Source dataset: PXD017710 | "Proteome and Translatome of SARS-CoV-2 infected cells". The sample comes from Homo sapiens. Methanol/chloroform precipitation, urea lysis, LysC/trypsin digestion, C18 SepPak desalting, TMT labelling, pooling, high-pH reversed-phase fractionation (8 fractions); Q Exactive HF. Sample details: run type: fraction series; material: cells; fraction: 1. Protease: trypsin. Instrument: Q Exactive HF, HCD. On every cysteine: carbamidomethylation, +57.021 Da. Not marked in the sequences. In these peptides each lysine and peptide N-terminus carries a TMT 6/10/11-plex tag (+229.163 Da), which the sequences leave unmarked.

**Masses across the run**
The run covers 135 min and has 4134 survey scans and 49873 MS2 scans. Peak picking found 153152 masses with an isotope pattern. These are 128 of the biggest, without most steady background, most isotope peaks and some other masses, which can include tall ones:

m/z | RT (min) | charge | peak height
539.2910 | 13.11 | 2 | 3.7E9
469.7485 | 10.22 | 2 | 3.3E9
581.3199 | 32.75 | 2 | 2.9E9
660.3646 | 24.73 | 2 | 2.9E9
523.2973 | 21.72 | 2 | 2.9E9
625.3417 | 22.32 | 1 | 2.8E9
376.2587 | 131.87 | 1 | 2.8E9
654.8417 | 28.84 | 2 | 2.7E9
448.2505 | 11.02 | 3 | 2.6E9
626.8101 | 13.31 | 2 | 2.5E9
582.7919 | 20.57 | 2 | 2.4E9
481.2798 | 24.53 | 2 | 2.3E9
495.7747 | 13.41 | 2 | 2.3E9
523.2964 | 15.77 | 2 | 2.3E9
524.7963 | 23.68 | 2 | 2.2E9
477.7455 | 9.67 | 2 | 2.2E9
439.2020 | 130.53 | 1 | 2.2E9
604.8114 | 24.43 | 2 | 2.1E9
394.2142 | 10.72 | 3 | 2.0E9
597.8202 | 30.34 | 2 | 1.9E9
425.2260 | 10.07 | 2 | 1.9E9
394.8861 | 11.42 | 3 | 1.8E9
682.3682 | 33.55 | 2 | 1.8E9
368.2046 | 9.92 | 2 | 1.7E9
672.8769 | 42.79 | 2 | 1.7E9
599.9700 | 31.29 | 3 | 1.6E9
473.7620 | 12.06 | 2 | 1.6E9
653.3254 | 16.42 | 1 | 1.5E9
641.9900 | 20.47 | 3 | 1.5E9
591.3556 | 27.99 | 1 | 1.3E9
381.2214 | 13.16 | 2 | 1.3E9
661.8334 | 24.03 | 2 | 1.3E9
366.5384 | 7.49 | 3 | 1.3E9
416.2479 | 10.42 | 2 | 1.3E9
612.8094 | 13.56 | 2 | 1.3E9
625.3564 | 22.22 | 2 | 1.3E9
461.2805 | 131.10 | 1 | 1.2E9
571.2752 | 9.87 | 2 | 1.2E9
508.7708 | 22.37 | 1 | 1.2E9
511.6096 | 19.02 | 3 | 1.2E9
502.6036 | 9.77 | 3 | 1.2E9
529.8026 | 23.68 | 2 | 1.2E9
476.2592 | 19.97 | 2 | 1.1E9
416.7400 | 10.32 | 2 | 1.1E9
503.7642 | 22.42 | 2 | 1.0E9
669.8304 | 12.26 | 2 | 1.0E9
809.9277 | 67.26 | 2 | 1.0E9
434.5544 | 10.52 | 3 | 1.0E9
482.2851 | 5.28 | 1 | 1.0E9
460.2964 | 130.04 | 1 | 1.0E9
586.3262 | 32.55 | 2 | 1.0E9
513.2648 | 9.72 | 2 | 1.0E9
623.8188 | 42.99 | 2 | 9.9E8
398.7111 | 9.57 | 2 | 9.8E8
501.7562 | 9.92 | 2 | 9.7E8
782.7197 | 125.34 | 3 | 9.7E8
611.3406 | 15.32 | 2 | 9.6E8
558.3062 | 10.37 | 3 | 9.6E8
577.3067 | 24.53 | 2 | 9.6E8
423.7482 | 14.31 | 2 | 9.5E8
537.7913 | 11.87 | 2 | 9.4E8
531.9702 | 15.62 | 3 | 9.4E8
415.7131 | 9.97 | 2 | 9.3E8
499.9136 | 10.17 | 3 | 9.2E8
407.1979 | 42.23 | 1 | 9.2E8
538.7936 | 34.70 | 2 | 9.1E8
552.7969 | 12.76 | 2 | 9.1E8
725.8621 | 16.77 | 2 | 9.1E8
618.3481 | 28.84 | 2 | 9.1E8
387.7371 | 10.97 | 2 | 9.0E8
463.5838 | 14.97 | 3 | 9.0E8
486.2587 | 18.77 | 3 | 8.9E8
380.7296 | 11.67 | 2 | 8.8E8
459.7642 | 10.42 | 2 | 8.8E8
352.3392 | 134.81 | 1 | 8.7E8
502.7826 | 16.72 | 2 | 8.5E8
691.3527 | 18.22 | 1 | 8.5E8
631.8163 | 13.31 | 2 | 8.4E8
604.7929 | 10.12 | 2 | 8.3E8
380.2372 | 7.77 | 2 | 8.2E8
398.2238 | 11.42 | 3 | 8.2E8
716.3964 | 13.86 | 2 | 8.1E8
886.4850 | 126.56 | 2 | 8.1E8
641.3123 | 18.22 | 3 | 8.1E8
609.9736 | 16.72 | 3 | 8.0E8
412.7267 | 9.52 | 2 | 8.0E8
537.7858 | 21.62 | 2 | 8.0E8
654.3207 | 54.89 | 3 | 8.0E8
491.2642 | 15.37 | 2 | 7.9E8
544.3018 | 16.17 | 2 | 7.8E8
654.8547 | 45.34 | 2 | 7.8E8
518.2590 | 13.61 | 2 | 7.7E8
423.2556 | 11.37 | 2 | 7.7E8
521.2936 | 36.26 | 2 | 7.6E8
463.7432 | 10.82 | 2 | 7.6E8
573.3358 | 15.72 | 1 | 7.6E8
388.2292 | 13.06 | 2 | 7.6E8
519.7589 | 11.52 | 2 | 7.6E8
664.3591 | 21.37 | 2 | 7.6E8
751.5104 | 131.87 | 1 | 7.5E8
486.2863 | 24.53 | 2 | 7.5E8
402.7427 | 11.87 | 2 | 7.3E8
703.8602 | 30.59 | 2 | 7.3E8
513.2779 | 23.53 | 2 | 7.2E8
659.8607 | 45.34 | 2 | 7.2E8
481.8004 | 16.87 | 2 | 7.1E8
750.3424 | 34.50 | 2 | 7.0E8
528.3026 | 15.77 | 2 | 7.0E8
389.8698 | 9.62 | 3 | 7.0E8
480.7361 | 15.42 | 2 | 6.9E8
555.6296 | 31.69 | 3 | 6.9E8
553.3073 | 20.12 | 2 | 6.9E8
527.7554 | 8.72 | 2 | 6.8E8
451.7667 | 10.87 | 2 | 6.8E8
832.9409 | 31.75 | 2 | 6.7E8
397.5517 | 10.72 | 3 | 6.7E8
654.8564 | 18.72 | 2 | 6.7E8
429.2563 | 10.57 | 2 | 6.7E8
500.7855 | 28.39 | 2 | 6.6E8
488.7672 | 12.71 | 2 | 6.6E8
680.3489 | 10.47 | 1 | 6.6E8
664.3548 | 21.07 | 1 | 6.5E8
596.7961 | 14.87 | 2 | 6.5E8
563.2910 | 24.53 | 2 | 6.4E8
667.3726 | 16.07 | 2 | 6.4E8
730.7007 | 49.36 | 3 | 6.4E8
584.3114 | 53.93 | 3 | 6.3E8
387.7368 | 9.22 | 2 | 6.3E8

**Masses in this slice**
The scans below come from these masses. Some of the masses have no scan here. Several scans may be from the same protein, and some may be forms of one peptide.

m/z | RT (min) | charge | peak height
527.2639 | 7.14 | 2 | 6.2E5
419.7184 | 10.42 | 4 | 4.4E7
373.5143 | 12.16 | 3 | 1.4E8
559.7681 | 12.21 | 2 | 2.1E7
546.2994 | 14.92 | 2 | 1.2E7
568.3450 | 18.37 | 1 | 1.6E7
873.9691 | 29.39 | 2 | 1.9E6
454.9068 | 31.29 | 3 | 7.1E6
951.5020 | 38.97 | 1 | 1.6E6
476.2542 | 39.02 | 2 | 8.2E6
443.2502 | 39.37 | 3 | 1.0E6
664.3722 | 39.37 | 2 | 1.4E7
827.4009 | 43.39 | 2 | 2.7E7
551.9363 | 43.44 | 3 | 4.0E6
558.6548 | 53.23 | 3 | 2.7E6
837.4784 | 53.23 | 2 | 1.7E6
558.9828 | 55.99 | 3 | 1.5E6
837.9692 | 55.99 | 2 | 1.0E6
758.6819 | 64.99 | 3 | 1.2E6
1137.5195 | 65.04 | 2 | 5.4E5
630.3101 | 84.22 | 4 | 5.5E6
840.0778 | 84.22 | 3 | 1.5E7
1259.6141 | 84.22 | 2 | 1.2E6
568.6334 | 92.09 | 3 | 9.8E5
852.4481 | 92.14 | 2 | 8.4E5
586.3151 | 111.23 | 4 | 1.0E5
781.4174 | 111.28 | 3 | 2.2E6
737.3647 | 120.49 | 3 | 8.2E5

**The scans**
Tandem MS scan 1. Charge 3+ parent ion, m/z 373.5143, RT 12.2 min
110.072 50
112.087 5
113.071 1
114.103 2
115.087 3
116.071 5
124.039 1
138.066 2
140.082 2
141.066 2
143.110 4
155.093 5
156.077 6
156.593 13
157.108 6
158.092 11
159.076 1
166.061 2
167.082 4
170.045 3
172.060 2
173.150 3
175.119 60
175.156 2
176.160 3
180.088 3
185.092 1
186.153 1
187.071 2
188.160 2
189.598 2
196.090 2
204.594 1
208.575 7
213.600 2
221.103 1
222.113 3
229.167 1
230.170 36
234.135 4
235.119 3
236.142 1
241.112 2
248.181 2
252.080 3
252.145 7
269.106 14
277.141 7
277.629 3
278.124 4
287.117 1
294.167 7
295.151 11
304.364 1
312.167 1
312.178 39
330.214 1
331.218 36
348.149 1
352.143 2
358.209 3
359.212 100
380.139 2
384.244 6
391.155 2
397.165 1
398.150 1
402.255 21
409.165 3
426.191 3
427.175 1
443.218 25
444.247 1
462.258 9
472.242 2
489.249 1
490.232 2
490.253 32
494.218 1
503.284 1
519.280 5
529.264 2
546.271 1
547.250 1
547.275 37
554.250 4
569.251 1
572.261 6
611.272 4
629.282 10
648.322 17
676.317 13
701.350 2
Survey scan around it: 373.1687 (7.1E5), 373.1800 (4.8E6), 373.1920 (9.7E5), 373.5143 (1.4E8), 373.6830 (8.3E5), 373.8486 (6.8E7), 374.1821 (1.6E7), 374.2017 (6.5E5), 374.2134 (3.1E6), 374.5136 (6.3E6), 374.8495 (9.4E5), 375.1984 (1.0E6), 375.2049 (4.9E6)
Annotated peaks:
mz,ion
175.119,y1
312.178,y2
156.593,y2++
443.218,y3
222.113,y3++
572.261,y4
629.282,y5
359.212,b1
490.253,b2
547.275,b3
676.317,b4
157.108,y1-H2O
158.092,y1-NH3
294.167,y2-H2O
295.151,y2-NH3
426.191,y3-NH3
213.600,y3-NH3++
554.250,y4-H2O
277.629,y4-H2O++
278.124,y4-NH3++
611.272,y5-H2O
472.242,b2-H2O
529.264,b3-H2O
331.218,a1
462.258,a2
519.280,a3
648.322,a4
159.076,int(GE-CO)
187.071,int(GE)
241.112,int(MH-CO)
269.106,int(MH)
380.139,int(EMH-H2O)
398.150,int(EMH)
110.072,imm(H)
112.087,imm(R-NH3)
230.170,cleaved tag
Top hit: EMGEMHR 99%

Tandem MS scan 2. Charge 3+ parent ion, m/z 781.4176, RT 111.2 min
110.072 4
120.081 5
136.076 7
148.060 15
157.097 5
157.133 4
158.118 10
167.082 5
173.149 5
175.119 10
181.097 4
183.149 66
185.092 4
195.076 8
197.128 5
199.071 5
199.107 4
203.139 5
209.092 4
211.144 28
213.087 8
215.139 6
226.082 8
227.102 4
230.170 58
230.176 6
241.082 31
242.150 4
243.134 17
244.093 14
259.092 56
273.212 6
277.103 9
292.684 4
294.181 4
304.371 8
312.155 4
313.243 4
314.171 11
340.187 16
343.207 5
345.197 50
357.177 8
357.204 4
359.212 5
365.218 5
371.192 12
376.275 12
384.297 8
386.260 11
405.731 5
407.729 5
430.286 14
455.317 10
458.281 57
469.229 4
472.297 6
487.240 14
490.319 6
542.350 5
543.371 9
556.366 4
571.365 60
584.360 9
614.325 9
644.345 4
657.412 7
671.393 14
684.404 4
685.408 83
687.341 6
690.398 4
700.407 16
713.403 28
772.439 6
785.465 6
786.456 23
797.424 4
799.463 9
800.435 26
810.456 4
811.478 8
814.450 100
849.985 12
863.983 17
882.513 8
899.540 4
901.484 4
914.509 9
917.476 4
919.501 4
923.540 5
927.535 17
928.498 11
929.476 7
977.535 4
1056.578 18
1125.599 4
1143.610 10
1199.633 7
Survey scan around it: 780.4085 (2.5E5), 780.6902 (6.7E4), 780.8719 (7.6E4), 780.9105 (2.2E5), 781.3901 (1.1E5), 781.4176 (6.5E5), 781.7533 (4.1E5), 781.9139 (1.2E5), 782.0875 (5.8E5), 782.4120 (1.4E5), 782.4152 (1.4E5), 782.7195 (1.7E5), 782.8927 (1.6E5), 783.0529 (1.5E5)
Annotated peaks:
mz,ion
148.060,y1
277.103,y2
487.240,y4
1199.633,y8
345.197,b1
458.281,b2
571.365,b3
685.408,b4
814.450,b5
927.535,b6
1056.578,b7
1143.610,b8
799.463,b10++
863.983,b11++
928.498,b12++
259.092,y2-H2O
469.229,y4-H2O
797.424,b5-NH3
1125.599,b8-H2O
919.501,b12-H2O++
430.286,a2
543.371,a3
657.412,a4
786.456,a5
899.540,a6
157.097,int(SP-CO)
167.082,int(SP-H2O)
183.149,int(PI-CO)
185.092,int(SP)
199.107,int(EP-CO)
209.092,int(EP-H2O)
211.144,int(PI)
215.139,int(EL-CO)
226.082,int(NE-H2O)
227.102,int(EP)
243.134,int(EL)
244.093,int(NE)
340.187,int(EPI)
357.177,int(LNE)
455.317,int(PK)
542.350,int(SPK)
584.360,int(PKE)
671.393,int(ESPK)
713.403,int(PKEE)
810.456,int(PKEEP)
923.540,int(PKEEPI)
230.170,cleaved tag
Top hit: DLLNELESPKEEPIEE 99%

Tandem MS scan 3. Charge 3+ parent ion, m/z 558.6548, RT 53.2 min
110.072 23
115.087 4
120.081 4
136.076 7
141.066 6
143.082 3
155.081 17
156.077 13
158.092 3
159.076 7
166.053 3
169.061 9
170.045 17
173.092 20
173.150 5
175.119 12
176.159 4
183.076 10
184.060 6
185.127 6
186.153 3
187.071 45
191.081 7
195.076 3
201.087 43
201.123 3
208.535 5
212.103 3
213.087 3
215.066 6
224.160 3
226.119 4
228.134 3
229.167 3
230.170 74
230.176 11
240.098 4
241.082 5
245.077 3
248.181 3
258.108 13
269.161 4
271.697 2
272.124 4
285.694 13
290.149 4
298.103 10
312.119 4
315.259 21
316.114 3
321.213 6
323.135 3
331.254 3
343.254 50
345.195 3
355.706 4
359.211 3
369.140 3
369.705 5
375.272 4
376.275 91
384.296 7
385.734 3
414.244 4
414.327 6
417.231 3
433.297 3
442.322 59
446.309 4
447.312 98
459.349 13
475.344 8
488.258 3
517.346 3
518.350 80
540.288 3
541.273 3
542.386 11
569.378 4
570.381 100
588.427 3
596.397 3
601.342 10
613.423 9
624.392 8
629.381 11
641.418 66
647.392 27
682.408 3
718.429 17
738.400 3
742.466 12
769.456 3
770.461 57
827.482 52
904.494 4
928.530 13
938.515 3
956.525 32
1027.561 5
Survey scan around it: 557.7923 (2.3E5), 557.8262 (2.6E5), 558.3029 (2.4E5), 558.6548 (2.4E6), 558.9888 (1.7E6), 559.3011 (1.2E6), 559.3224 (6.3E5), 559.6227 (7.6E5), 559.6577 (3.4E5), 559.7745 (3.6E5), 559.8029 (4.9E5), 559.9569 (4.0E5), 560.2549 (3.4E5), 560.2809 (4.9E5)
Annotated peaks:
mz,ion
376.275,y1
447.312,y2
224.160,y2++
518.350,y3
647.392,y4
718.429,y5
904.494,y7
343.254,b1
442.322,b2
570.381,b3
641.418,b4
770.461,b5
827.482,b6
956.525,b7
1027.561,b8
629.381,y4-H2O
624.392,b4-NH3
938.515,b7-H2O
315.259,a1
414.327,a2
542.386,a3
613.423,a4
742.466,a5
928.530,a7
115.087,int(AA-CO)
143.082,int(AA)
159.076,int(EG-CO)
169.061,int(EG-H2O)
173.092,int(AE-CO)
183.076,int(AE-H2O)
187.071,int(EG)
201.087,int(AE)
228.134,int(VQ)
240.098,int(AEG-H2O)
258.108,int(AEG)
272.124,int(AEA)
298.103,int(EGE-H2O)
316.114,int(EGE)
230.170,cleaved tag
Top hit: IVQAEGEAEAAK 99%

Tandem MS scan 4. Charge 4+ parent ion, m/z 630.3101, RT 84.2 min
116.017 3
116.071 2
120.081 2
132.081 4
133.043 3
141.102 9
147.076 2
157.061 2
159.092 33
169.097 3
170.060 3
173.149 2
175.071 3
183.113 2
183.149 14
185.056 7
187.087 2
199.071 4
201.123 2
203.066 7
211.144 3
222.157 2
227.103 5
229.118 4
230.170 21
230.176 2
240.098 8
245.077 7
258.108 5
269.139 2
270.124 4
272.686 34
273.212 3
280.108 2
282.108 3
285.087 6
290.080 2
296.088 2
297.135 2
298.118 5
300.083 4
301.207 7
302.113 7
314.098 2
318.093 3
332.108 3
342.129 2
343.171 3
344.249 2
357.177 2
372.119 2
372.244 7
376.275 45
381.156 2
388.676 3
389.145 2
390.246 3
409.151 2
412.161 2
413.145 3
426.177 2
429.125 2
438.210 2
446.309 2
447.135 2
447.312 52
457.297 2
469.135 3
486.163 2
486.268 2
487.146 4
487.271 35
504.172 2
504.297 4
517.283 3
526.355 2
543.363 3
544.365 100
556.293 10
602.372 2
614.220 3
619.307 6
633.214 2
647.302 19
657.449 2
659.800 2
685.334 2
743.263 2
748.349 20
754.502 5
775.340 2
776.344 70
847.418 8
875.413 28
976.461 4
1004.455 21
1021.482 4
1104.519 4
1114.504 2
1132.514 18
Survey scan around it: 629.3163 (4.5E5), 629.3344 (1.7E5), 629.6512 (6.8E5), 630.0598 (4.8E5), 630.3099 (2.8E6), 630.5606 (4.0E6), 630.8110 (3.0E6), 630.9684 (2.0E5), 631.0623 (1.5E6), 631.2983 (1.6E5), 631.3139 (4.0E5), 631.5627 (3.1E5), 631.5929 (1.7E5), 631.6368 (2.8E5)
Annotated peaks:
mz,ion
376.275,y1
447.312,y2
544.365,y3
272.686,y3++
657.449,y4
754.502,y5
301.207,b1
372.244,b2
487.271,b3
647.302,b4
776.344,b5
875.413,b6
1004.455,b7
1132.514,b8
526.355,y3-H2O
1114.504,b8-H2O
273.212,a1
344.249,a2
619.307,a4
748.349,a5
847.418,a6
976.461,a7
1104.519,a8
141.102,int(PA-CO)
169.097,int(PA)
175.071,int(DS-CO)
183.149,int(PI-CO)
185.056,int(DS-H2O)
201.123,int(EV-CO)
203.066,int(DS)
211.144,int(PI)
227.103,int(EP)
229.118,int(EV)
240.098,int(EQ-H2O)
245.077,int(DE)
258.108,int(EQ)
290.080,int(CE)
300.083,int(DSD-H2O)
302.113,int(WD)
314.098,int(SDE-H2O)
318.093,int(DSD)
332.108,int(SDE)
342.129,int(DEP)
357.177,int(VEQ)
389.145,int(CEV)
447.135,int(DSDE)
504.172,int(DCEV)
133.043,imm(C(cam))
159.092,imm(W)
230.170,cleaved tag
Top hit: AADCEVEQWDSDEPIPAK 99%

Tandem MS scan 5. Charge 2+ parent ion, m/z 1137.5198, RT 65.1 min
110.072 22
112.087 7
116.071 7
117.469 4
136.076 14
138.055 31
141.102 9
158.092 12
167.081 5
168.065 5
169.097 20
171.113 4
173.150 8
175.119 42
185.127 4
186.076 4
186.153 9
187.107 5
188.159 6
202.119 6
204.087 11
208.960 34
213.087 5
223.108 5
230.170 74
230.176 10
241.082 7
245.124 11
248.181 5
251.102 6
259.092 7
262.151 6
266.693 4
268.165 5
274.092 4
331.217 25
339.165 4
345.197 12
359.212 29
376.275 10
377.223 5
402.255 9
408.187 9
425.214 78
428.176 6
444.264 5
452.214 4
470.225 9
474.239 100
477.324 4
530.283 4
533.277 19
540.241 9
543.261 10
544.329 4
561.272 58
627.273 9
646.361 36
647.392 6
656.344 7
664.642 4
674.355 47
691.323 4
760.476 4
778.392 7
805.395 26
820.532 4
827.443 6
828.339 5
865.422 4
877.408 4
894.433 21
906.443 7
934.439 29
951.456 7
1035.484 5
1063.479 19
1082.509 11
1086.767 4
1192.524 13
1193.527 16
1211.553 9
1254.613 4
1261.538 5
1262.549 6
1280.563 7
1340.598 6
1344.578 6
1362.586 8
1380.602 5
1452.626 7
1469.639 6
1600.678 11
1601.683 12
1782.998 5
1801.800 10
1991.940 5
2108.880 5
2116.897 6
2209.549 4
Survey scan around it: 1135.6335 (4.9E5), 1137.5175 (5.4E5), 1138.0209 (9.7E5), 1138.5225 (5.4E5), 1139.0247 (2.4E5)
Annotated peaks:
mz,ion
175.119,y1
262.151,y2
425.214,y3
540.241,y4
627.273,y5
894.433,y8
1082.509,y10
1211.553,y11
1340.598,y12
1469.639,y13
1600.678,y14
359.212,b1
474.239,b2
561.272,b3
674.355,b4
805.395,b5
934.439,b6
1063.479,b7
1192.524,b8
1380.602,b10
158.092,y1-NH3
245.124,y2-NH3
408.187,y3-NH3
877.408,y8-NH3
543.261,b3-H2O
656.344,b4-H2O
1261.538,b9-H2O
1362.586,b10-H2O
331.217,a1
533.277,a3
646.361,a4
906.443,a6
1035.484,a7
141.102,int(PA-CO)
169.097,int(PA)
171.113,int(AV)
187.107,int(VS)
223.108,int(YS-CO)
241.082,int(EE-H2O)
251.102,int(YS)
259.092,int(EE)
268.165,int(PAV)
470.225,int(PAVSD)
112.087,imm(R-NH3)
136.076,imm(Y)
230.170,cleaved tag
1193.527,b8 isotope
1262.549,b9-H2O isotope
1601.683,y14 isotope
Top hit: EDSIMEEESTPAVSDYSR 99%

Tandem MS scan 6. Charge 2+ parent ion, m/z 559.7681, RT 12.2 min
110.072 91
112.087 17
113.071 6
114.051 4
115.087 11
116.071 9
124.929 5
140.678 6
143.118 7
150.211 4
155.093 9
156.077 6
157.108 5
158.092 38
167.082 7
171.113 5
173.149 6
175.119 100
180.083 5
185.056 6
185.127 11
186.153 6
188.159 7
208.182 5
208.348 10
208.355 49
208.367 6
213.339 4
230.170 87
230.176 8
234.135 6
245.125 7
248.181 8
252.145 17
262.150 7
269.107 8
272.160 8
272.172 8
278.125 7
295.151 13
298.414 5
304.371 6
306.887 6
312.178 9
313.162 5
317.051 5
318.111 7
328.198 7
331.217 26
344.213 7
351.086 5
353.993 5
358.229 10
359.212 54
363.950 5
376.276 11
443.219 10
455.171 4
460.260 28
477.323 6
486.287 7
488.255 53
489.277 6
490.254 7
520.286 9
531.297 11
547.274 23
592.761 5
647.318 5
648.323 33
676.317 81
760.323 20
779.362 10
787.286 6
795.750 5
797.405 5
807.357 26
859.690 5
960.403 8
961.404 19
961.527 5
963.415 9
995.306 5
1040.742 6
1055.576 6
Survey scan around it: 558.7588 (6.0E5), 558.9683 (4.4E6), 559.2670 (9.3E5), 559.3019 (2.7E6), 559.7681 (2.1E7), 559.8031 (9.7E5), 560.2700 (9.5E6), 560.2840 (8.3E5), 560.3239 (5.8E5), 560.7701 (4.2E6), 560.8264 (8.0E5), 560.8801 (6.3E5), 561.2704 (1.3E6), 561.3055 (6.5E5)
Same neutral mass as scan 1, in a different charge state and at about the same time. Shared peaks include scan 1's b1, b2, b3, b4, y1, y2 and y3.
Annotated peaks:
mz,ion
175.119,y1
312.178,y2
443.219,y3
760.323,y6
359.212,b1
490.254,b2
547.274,b3
676.317,b4
807.357,b5
157.108,y1-H2O
158.092,y1-NH3
295.151,y2-NH3
331.217,a1
648.323,a4
779.362,a5
269.107,int(MH)
318.111,int(MGE)
455.171,int(GEMH)
110.072,imm(H)
112.087,imm(R-NH3)
230.170,cleaved tag
Top hit: EMGEMHR 99%

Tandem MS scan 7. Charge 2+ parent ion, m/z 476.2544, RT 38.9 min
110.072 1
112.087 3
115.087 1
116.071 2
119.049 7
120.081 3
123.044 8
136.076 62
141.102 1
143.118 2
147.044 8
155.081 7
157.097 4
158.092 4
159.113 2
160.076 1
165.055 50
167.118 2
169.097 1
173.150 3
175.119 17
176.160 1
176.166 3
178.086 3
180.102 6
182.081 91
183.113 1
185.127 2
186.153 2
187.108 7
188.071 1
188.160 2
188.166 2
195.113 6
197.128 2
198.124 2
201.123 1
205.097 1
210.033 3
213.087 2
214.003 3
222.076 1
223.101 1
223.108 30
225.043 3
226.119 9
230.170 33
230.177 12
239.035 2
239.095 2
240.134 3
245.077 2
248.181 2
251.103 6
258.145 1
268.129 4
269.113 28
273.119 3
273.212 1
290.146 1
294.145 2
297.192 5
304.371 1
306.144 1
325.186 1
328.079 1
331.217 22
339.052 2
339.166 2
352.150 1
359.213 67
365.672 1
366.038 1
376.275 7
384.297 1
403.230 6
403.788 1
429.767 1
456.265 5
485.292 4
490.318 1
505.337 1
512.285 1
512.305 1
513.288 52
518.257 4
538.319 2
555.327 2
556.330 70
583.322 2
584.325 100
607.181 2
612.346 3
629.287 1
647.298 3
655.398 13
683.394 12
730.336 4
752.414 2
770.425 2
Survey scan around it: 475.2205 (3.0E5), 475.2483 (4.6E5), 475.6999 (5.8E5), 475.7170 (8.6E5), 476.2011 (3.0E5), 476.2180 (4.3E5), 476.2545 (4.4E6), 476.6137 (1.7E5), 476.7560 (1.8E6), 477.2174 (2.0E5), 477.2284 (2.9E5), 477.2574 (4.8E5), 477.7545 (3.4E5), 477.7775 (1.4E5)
Annotated peaks:
mz,ion
182.081,y1
269.113,y2
359.213,b1
456.265,b2
513.288,b3
584.325,b4
683.394,b5
770.425,b6
251.103,y2-H2O
752.414,b6-H2O
331.217,a1
485.292,a3
556.330,a4
655.398,a5
155.081,int(PG)
159.113,int(VS-CO)
169.097,int(VS-H2O)
187.108,int(VS)
226.119,int(PGA)
240.134,int(AVS-H2O)
258.145,int(AVS)
325.186,int(PGAV)
136.076,imm(Y)
230.170,cleaved tag
Top hit: EPGAVSY 99%

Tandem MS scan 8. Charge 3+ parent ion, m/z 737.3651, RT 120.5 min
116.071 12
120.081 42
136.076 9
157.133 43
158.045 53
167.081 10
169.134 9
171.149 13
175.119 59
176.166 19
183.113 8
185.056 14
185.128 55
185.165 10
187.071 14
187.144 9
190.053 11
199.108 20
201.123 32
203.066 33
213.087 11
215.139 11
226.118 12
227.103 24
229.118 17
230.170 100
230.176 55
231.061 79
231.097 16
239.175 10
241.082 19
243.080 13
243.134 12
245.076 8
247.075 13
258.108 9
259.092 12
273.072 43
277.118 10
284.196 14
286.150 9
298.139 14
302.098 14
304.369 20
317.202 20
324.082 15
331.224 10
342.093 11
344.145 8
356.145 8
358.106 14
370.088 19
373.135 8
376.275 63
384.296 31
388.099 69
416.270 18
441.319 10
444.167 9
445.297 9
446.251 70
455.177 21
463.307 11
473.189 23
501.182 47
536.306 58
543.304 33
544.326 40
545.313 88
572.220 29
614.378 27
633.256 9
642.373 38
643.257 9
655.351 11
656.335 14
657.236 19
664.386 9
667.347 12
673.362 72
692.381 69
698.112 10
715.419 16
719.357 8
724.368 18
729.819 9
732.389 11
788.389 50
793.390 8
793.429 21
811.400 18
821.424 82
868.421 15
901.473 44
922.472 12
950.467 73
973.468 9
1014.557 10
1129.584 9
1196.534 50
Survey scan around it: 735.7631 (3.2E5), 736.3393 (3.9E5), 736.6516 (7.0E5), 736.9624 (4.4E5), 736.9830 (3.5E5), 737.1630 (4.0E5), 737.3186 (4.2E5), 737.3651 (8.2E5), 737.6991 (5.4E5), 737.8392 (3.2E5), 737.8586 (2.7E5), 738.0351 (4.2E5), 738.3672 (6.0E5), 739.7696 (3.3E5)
Annotated peaks:
mz,ion
175.119,y1
673.362,y6
788.389,y7
901.473,y8
1014.557,y9
1129.584,y10
317.202,b1
416.270,b2
545.313,b3
692.381,b4
821.424,b5
950.467,b6
1196.534,b8
286.150,y2-NH3
656.335,y6-NH3
664.386,a4
793.429,a5
922.472,a6
258.108,int(Q[+0.9840]GA)
302.098,int(DQ[+0.9840]G)
373.135,int(DQ[+0.9840]GA)
120.081,imm(F)
230.170,cleaved tag
Top hit: SVEFEEMDILDQ[+0.9840]GALQR 98%

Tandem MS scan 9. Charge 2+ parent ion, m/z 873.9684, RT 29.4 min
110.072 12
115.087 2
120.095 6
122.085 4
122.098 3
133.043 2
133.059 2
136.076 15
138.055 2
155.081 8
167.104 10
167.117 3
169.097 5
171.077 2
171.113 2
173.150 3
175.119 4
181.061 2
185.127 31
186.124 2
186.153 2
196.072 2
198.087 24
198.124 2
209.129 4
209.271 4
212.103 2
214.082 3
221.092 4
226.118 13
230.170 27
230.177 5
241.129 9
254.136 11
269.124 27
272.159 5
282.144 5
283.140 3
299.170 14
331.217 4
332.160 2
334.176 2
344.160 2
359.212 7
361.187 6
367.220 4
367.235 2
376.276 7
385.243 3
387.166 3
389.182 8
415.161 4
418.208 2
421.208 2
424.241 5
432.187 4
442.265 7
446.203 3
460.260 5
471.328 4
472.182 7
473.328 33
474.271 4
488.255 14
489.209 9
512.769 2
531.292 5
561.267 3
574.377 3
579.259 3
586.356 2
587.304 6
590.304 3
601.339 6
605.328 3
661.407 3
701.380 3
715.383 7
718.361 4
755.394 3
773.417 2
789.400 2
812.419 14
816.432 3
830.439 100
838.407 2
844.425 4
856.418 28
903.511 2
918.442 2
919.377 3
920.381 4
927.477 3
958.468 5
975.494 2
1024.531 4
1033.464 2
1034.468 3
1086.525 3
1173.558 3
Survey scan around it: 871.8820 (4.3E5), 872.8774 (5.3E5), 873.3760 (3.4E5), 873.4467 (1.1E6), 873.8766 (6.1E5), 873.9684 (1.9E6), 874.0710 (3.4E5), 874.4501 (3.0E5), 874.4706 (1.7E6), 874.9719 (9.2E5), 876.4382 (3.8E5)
Annotated peaks:
mz,ion
376.276,y1
473.328,y2
574.377,y3
661.407,y4
903.511,y6
359.212,b1
488.255,b2
601.339,b3
715.383,b4
844.425,b5
958.468,b6
1086.525,b7
1173.558,b8
331.217,a1
460.260,a2
816.432,a5
230.170,cleaved tag
Top hit: EELNENQSTPK 99%

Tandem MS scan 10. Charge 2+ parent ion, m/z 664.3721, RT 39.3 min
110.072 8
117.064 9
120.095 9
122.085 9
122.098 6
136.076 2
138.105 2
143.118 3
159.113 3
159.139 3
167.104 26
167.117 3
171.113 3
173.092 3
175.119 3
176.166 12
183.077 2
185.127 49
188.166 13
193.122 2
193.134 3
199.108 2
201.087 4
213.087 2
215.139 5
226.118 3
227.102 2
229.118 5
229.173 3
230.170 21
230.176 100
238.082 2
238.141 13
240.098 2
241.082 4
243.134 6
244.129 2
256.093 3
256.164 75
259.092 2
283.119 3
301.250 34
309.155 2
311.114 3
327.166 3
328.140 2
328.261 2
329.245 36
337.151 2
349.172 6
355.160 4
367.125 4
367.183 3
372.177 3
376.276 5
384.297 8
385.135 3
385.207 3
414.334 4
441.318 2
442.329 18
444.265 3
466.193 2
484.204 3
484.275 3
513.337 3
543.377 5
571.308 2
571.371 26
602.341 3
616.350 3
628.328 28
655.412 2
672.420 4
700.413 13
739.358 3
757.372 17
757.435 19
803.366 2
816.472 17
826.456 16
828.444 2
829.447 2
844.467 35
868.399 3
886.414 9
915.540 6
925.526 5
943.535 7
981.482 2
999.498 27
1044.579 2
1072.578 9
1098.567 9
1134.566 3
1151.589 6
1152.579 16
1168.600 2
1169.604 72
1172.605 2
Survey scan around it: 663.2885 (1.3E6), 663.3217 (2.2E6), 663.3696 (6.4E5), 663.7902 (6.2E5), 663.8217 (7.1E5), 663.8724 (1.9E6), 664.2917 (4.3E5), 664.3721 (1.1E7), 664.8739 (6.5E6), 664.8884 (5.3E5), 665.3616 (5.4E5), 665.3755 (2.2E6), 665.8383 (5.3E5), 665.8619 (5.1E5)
Annotated peaks:
mz,ion
376.276,y1
757.372,y4
886.414,y5
999.498,y6
329.245,b1
442.329,b2
571.371,b3
739.358,y4-H2O
868.399,y5-H2O
981.482,y6-H2O
414.334,a2
543.377,a3
230.170,cleaved tag
Top hit: VLEM[+15.9949]SM[+15.9949]K 95%

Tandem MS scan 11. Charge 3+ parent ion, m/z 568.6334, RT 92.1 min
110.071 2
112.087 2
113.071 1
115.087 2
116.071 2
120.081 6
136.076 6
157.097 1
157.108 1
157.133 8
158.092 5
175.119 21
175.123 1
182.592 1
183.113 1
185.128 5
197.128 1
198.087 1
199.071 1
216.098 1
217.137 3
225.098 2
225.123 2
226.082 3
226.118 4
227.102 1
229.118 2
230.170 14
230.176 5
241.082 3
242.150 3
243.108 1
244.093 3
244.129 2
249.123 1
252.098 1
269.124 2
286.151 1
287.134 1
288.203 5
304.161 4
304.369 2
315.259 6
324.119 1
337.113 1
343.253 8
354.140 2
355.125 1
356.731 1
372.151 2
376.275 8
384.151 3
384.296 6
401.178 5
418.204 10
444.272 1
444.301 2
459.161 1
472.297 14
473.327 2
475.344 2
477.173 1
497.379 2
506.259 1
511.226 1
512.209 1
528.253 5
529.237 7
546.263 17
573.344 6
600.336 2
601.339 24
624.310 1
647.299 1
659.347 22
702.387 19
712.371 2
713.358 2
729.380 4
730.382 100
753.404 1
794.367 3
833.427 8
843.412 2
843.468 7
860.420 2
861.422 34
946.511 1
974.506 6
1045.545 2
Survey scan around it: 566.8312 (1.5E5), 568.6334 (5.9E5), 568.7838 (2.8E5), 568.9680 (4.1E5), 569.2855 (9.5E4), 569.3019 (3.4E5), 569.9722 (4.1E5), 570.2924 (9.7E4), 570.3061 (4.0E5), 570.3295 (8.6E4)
Annotated peaks:
mz,ion
175.119,y1
304.161,y2
418.204,y3
546.263,y4
659.347,y5
843.468,y7
343.253,b1
472.297,b2
601.339,b3
730.382,b4
861.422,b5
974.506,b6
1045.545,b7
157.108,y1-H2O
158.092,y1-NH3
286.151,y2-H2O
287.134,y2-NH3
401.178,y3-NH3
528.253,y4-H2O
529.237,y4-NH3
713.358,y6-NH3
712.371,b4-H2O
843.412,b5-H2O
315.259,a1
444.301,a2
573.344,a3
702.387,a4
833.427,a5
946.511,a6
157.133,int(LA-CO)
185.128,int(LA)
216.098,int(NE-CO)
226.082,int(NE-H2O)
242.150,int(LQ)
243.108,int(QN)
244.093,int(NE)
354.140,int(QNE-H2O)
372.151,int(QNE)
112.087,imm(R-NH3)
230.170,cleaved tag
Top hit: IEEEMLALQNER 99%

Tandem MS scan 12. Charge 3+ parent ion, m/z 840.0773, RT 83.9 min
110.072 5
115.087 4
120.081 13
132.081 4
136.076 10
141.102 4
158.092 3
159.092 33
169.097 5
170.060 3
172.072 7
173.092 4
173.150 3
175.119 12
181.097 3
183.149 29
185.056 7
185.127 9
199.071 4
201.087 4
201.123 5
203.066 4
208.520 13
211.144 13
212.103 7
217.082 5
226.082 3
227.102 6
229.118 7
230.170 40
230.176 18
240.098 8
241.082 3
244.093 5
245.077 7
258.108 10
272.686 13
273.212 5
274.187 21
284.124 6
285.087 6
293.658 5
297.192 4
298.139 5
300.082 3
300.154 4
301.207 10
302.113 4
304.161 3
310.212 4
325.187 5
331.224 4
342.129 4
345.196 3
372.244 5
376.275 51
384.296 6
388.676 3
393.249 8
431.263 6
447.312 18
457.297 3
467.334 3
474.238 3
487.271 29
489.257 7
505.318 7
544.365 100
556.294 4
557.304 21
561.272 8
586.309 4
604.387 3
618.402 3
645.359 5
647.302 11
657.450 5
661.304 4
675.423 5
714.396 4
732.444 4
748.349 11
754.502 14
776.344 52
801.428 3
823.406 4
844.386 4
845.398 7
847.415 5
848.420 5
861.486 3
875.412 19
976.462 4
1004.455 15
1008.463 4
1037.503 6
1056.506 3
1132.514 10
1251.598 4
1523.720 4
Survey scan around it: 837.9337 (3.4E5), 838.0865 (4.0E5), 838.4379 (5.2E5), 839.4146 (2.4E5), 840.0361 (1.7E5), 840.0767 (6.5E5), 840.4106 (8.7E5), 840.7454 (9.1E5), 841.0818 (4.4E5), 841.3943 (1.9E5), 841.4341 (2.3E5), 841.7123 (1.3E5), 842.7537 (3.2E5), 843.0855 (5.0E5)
Same neutral mass as scan 4, at another charge and at about the same time. The peaks in common include that scan's b7, b8, y1, y2, y3, y3++, y4 and y5.
Annotated peaks:
mz,ion
376.275,y1
447.312,y2
544.365,y3
272.686,y3++
657.450,y4
754.502,y5
301.207,b1
372.244,b2
487.271,b3
647.302,b4
776.344,b5
875.412,b6
1004.455,b7
1132.514,b8
273.212,a1
748.349,a5
847.415,a6
976.462,a7
141.102,int(PA-CO)
169.097,int(PA)
183.149,int(PI-CO)
185.056,int(DS-H2O)
201.123,int(EV-CO)
203.066,int(DS)
211.144,int(PI)
217.082,int(DE-CO)
227.102,int(EP)
229.118,int(EV)
240.098,int(EQ-H2O)
245.077,int(DE)
258.108,int(EQ)
302.113,int(WD)
342.129,int(DEP)
159.092,imm(W)
230.170,cleaved tag
848.420,a6 isotope
Top hit: AADCEVEQWDSDEPIPAK 99%

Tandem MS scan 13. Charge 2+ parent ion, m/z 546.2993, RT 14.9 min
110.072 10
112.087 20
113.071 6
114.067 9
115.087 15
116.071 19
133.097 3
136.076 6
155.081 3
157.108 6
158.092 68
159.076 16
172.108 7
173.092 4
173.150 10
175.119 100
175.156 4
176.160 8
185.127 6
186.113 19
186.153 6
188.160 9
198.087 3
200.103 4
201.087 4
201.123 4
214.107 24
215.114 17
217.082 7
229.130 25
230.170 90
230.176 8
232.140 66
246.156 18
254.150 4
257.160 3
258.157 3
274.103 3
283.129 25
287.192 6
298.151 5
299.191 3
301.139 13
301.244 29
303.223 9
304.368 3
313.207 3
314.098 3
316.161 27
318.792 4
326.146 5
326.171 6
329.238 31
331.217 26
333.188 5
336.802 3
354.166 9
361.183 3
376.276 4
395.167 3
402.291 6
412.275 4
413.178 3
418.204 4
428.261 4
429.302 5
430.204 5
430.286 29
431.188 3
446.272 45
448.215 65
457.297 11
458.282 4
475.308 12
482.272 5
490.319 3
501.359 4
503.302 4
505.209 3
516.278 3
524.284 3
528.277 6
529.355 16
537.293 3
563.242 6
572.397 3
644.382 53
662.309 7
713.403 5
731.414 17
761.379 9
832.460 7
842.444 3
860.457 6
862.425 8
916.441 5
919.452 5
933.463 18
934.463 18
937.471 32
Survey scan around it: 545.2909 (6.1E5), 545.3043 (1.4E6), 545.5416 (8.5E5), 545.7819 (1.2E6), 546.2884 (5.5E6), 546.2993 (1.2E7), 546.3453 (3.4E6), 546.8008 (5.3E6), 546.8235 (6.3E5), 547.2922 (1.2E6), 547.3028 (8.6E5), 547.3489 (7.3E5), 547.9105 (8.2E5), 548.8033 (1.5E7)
Annotated peaks:
mz,ion
175.119,y1
232.140,y2
361.183,y3
448.215,y4
563.242,y5
662.309,y6
761.379,y7
331.217,b1
430.286,b2
529.355,b3
644.382,b4
731.414,b5
860.457,b6
157.108,y1-H2O
158.092,y1-NH3
215.114,y2-NH3
430.204,y4-H2O
431.188,y4-NH3
412.275,b2-H2O
713.403,b5-H2O
842.444,b6-H2O
303.223,a1
402.291,a2
501.359,a3
832.460,a6
537.293,parent-H2O++
217.082,int(SE)
274.103,int(SEG)
112.087,imm(R-NH3)
230.170,cleaved tag
Top hit: TVVDSEGR 99%

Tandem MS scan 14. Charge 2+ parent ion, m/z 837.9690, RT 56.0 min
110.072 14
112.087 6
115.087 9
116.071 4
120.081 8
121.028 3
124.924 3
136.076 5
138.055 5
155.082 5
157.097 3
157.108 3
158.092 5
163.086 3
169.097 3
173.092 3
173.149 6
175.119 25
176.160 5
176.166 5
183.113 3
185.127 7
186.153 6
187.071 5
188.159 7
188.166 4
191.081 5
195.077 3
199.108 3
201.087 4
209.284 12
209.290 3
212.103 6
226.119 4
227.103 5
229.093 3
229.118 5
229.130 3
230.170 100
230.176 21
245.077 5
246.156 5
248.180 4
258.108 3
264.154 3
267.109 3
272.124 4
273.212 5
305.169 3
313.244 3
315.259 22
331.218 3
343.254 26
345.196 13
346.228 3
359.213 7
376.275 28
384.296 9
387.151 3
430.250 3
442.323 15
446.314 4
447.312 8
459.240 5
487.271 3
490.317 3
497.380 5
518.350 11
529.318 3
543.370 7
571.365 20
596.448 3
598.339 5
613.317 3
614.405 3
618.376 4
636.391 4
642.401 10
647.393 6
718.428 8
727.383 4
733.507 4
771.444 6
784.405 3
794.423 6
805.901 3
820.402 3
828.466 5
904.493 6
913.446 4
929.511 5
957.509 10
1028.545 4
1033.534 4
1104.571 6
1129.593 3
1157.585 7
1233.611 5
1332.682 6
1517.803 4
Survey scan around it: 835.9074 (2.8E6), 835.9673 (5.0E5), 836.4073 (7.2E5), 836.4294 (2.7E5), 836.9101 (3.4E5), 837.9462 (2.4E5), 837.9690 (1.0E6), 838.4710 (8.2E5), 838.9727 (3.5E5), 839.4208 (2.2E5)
Relative to scan 3, this peptide measures about 0.98 Da heavier. Recurring here: that scan's b1, b2, y1, y2, y3, y4, y5 and y7. Shifted by that mass: that scan's b3 to 571.365, b4 to 642.401, b5 to 771.444, b6 to 828.466, b7 to 957.509.
Annotated peaks:
mz,ion
376.275,y1
447.312,y2
518.350,y3
647.393,y4
718.428,y5
904.493,y7
1033.534,y8
1104.571,y9
1233.611,y10
1332.682,y11
343.254,b1
442.323,b2
571.365,b3
642.401,b4
771.444,b5
828.466,b6
957.509,b7
1028.545,b8
1157.585,b9
315.259,a1
543.370,a3
614.405,a4
929.511,a7
1129.593,a9
258.108,int(AEG)
272.124,int(AEA)
387.151,int(Q[+0.9840]AEG)
230.170,cleaved tag
Top hit: IVQ[+0.9840]AEGEAEAAK 99%

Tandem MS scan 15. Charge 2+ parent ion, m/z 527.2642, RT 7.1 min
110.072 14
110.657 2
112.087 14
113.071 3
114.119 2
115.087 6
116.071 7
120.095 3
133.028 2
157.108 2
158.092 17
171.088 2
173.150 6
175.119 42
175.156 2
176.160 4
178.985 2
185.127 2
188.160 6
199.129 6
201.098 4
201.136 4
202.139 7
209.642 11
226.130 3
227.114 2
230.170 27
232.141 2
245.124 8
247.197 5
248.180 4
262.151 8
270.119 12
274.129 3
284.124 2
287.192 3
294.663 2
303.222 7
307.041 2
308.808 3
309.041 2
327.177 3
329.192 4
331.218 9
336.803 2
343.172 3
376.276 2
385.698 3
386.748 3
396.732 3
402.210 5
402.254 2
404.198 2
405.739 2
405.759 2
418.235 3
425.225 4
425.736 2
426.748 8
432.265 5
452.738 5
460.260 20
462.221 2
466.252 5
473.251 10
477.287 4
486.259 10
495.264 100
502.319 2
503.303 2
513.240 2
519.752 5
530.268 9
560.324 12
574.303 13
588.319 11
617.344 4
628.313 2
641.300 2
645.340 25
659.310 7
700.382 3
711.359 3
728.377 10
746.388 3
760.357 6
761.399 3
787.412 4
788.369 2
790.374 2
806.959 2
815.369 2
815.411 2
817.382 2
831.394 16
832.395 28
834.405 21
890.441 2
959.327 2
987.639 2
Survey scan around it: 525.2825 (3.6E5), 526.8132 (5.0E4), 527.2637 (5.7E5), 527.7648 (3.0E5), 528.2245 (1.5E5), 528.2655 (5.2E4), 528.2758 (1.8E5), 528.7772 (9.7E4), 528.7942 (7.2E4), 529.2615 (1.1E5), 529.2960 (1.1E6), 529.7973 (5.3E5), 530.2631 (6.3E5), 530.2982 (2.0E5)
Annotated peaks:
mz,ion
175.119,y1
262.151,y2
331.218,b1
460.260,b2
588.319,b3
645.340,b4
157.108,y1-H2O
158.092,y1-NH3
245.124,y2-NH3
402.210,y4-CH4SO
530.268,y5-CH4SO
659.310,y6-CH4SO
628.313,b4-NH3
728.377,b5-CH4SO
815.411,b6-CH4SO
303.222,a1
432.265,a2
560.324,a3
617.344,a4
495.264,parent-CH4SO++
112.087,imm(R-NH3)
230.170,cleaved tag
Top hit: TEQGM[+15.9949]SR 98%

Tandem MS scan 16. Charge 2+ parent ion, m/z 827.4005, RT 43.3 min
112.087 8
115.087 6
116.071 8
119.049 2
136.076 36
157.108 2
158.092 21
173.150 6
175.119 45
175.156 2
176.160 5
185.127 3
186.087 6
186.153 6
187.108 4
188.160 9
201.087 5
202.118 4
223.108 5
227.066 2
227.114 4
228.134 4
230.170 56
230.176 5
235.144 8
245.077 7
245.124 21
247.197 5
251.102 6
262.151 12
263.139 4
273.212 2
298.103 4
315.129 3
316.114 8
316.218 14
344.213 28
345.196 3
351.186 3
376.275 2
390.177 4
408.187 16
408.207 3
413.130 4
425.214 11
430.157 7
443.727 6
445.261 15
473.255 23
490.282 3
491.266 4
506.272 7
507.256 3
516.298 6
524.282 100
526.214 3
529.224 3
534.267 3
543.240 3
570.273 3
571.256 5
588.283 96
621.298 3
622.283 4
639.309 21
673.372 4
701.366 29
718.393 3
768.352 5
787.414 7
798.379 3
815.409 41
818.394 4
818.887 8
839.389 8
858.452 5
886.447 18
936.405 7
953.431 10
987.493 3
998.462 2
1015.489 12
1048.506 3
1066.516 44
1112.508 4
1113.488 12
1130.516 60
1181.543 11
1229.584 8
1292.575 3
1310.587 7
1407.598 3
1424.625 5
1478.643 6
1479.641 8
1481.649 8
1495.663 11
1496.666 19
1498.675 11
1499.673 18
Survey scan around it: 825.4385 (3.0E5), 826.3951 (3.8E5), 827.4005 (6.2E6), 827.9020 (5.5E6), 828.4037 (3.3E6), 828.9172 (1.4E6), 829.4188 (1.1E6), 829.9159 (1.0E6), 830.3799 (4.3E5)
Annotated peaks:
mz,ion
175.119,y1
262.151,y2
425.214,y3
524.282,y4
639.309,y5
768.352,y6
839.389,y7
953.431,y8
1066.516,y9
1181.543,y10
1310.587,y11
344.213,b1
473.255,b2
588.283,b3
701.366,b4
815.409,b5
886.447,b6
1015.489,b7
1130.516,b8
1229.584,b9
157.108,y1-H2O
158.092,y1-NH3
245.124,y2-NH3
408.187,y3-NH3
506.272,y4-H2O
507.256,y4-NH3
621.298,y5-H2O
622.283,y5-NH3
936.405,y8-NH3
1048.506,y9-H2O
1292.575,y11-H2O
570.273,b3-H2O
571.256,b3-NH3
798.379,b5-NH3
998.462,b7-NH3
1112.508,b8-H2O
1113.488,b8-NH3
316.218,a1
445.261,a2
673.372,a4
787.414,a5
858.452,a6
987.493,a7
818.394,parent-H2O++
818.887,parent-NH3++
186.087,int(NA)
201.087,int(AE)
223.108,int(YS-CO)
227.066,int(ED-H2O)
228.134,int(LN)
235.144,int(VY-CO)
245.077,int(ED)
251.102,int(YS)
263.139,int(VY)
298.103,int(AED-H2O)
315.129,int(NAE)
316.114,int(AED)
430.157,int(NAED)
112.087,imm(R-NH3)
136.076,imm(Y)
230.170,cleaved tag
Top hit: NEDLNAEDVYSR 99%

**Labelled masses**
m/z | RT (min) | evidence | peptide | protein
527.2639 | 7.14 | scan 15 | TEQGM[+15.9949]SR | TAOK1
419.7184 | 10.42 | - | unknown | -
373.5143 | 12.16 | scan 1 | EMGEMHR | EPCAM
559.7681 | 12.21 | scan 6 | EMGEMHR | EPCAM
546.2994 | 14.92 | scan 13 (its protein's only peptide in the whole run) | TVVDSEGR | HAX1 (rests on one peptide)
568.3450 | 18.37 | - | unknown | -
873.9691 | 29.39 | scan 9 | EELNENQSTPK | TAOK1
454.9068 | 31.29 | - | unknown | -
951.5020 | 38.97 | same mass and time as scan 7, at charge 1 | EPGAVSY | NCSTN
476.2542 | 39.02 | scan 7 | EPGAVSY | NCSTN
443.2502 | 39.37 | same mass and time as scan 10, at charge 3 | VLEM[+15.9949]SM[+15.9949]K | WDR11
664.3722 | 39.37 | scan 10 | VLEM[+15.9949]SM[+15.9949]K | WDR11
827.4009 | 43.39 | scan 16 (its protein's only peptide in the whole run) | NEDLNAEDVYSR | CYP51A1 (rests on one peptide)
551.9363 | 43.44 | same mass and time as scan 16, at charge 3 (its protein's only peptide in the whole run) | NEDLNAEDVYSR | CYP51A1 (rests on one peptide)
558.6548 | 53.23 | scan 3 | IVQAEGEAEAAK | PHB2
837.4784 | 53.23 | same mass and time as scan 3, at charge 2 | IVQAEGEAEAAK | PHB2
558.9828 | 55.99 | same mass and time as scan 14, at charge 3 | IVQ[+0.9840]AEGEAEAAK | PHB2
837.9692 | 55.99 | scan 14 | IVQ[+0.9840]AEGEAEAAK | PHB2
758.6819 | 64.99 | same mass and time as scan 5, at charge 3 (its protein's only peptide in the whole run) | EDSIMEEESTPAVSDYSR | UBR1 (rests on one peptide)
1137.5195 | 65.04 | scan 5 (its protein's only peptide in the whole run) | EDSIMEEESTPAVSDYSR | UBR1 (rests on one peptide)
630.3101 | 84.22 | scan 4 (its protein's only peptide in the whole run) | AADCEVEQWDSDEPIPAK | GRHPR (rests on one peptide)
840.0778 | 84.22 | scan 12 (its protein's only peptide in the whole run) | AADCEVEQWDSDEPIPAK | GRHPR (rests on one peptide)
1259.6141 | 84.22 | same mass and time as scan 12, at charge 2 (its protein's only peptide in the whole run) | AADCEVEQWDSDEPIPAK | GRHPR (rests on one peptide)
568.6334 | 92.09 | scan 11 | IEEEMLALQNER | TAOK1
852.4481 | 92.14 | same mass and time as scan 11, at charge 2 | IEEEMLALQNER | TAOK1
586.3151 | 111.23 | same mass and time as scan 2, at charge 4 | DLLNELESPKEEPIEE | WDR11
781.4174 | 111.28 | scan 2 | DLLNELESPKEEPIEE | WDR11
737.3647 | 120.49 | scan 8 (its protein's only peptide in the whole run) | SVEFEEMDILDQ[+0.9840]GALQR | GALE (rests on one peptide)

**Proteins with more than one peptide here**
- Scans 2 and 10: 2 peptides of WD repeat-containing protein 11 (WDR11, Q9BZH6). These scans cover residues 820-826 and 1209-1224 of its 1224 residues.
- Scans 9, 11 and 15: 3 peptides of Serine/threonine-protein kinase TAO1 (TAOK1, Q7L7X3). These scans cover residues 568-578, 849-860 and 978-984 of its 1001 residues.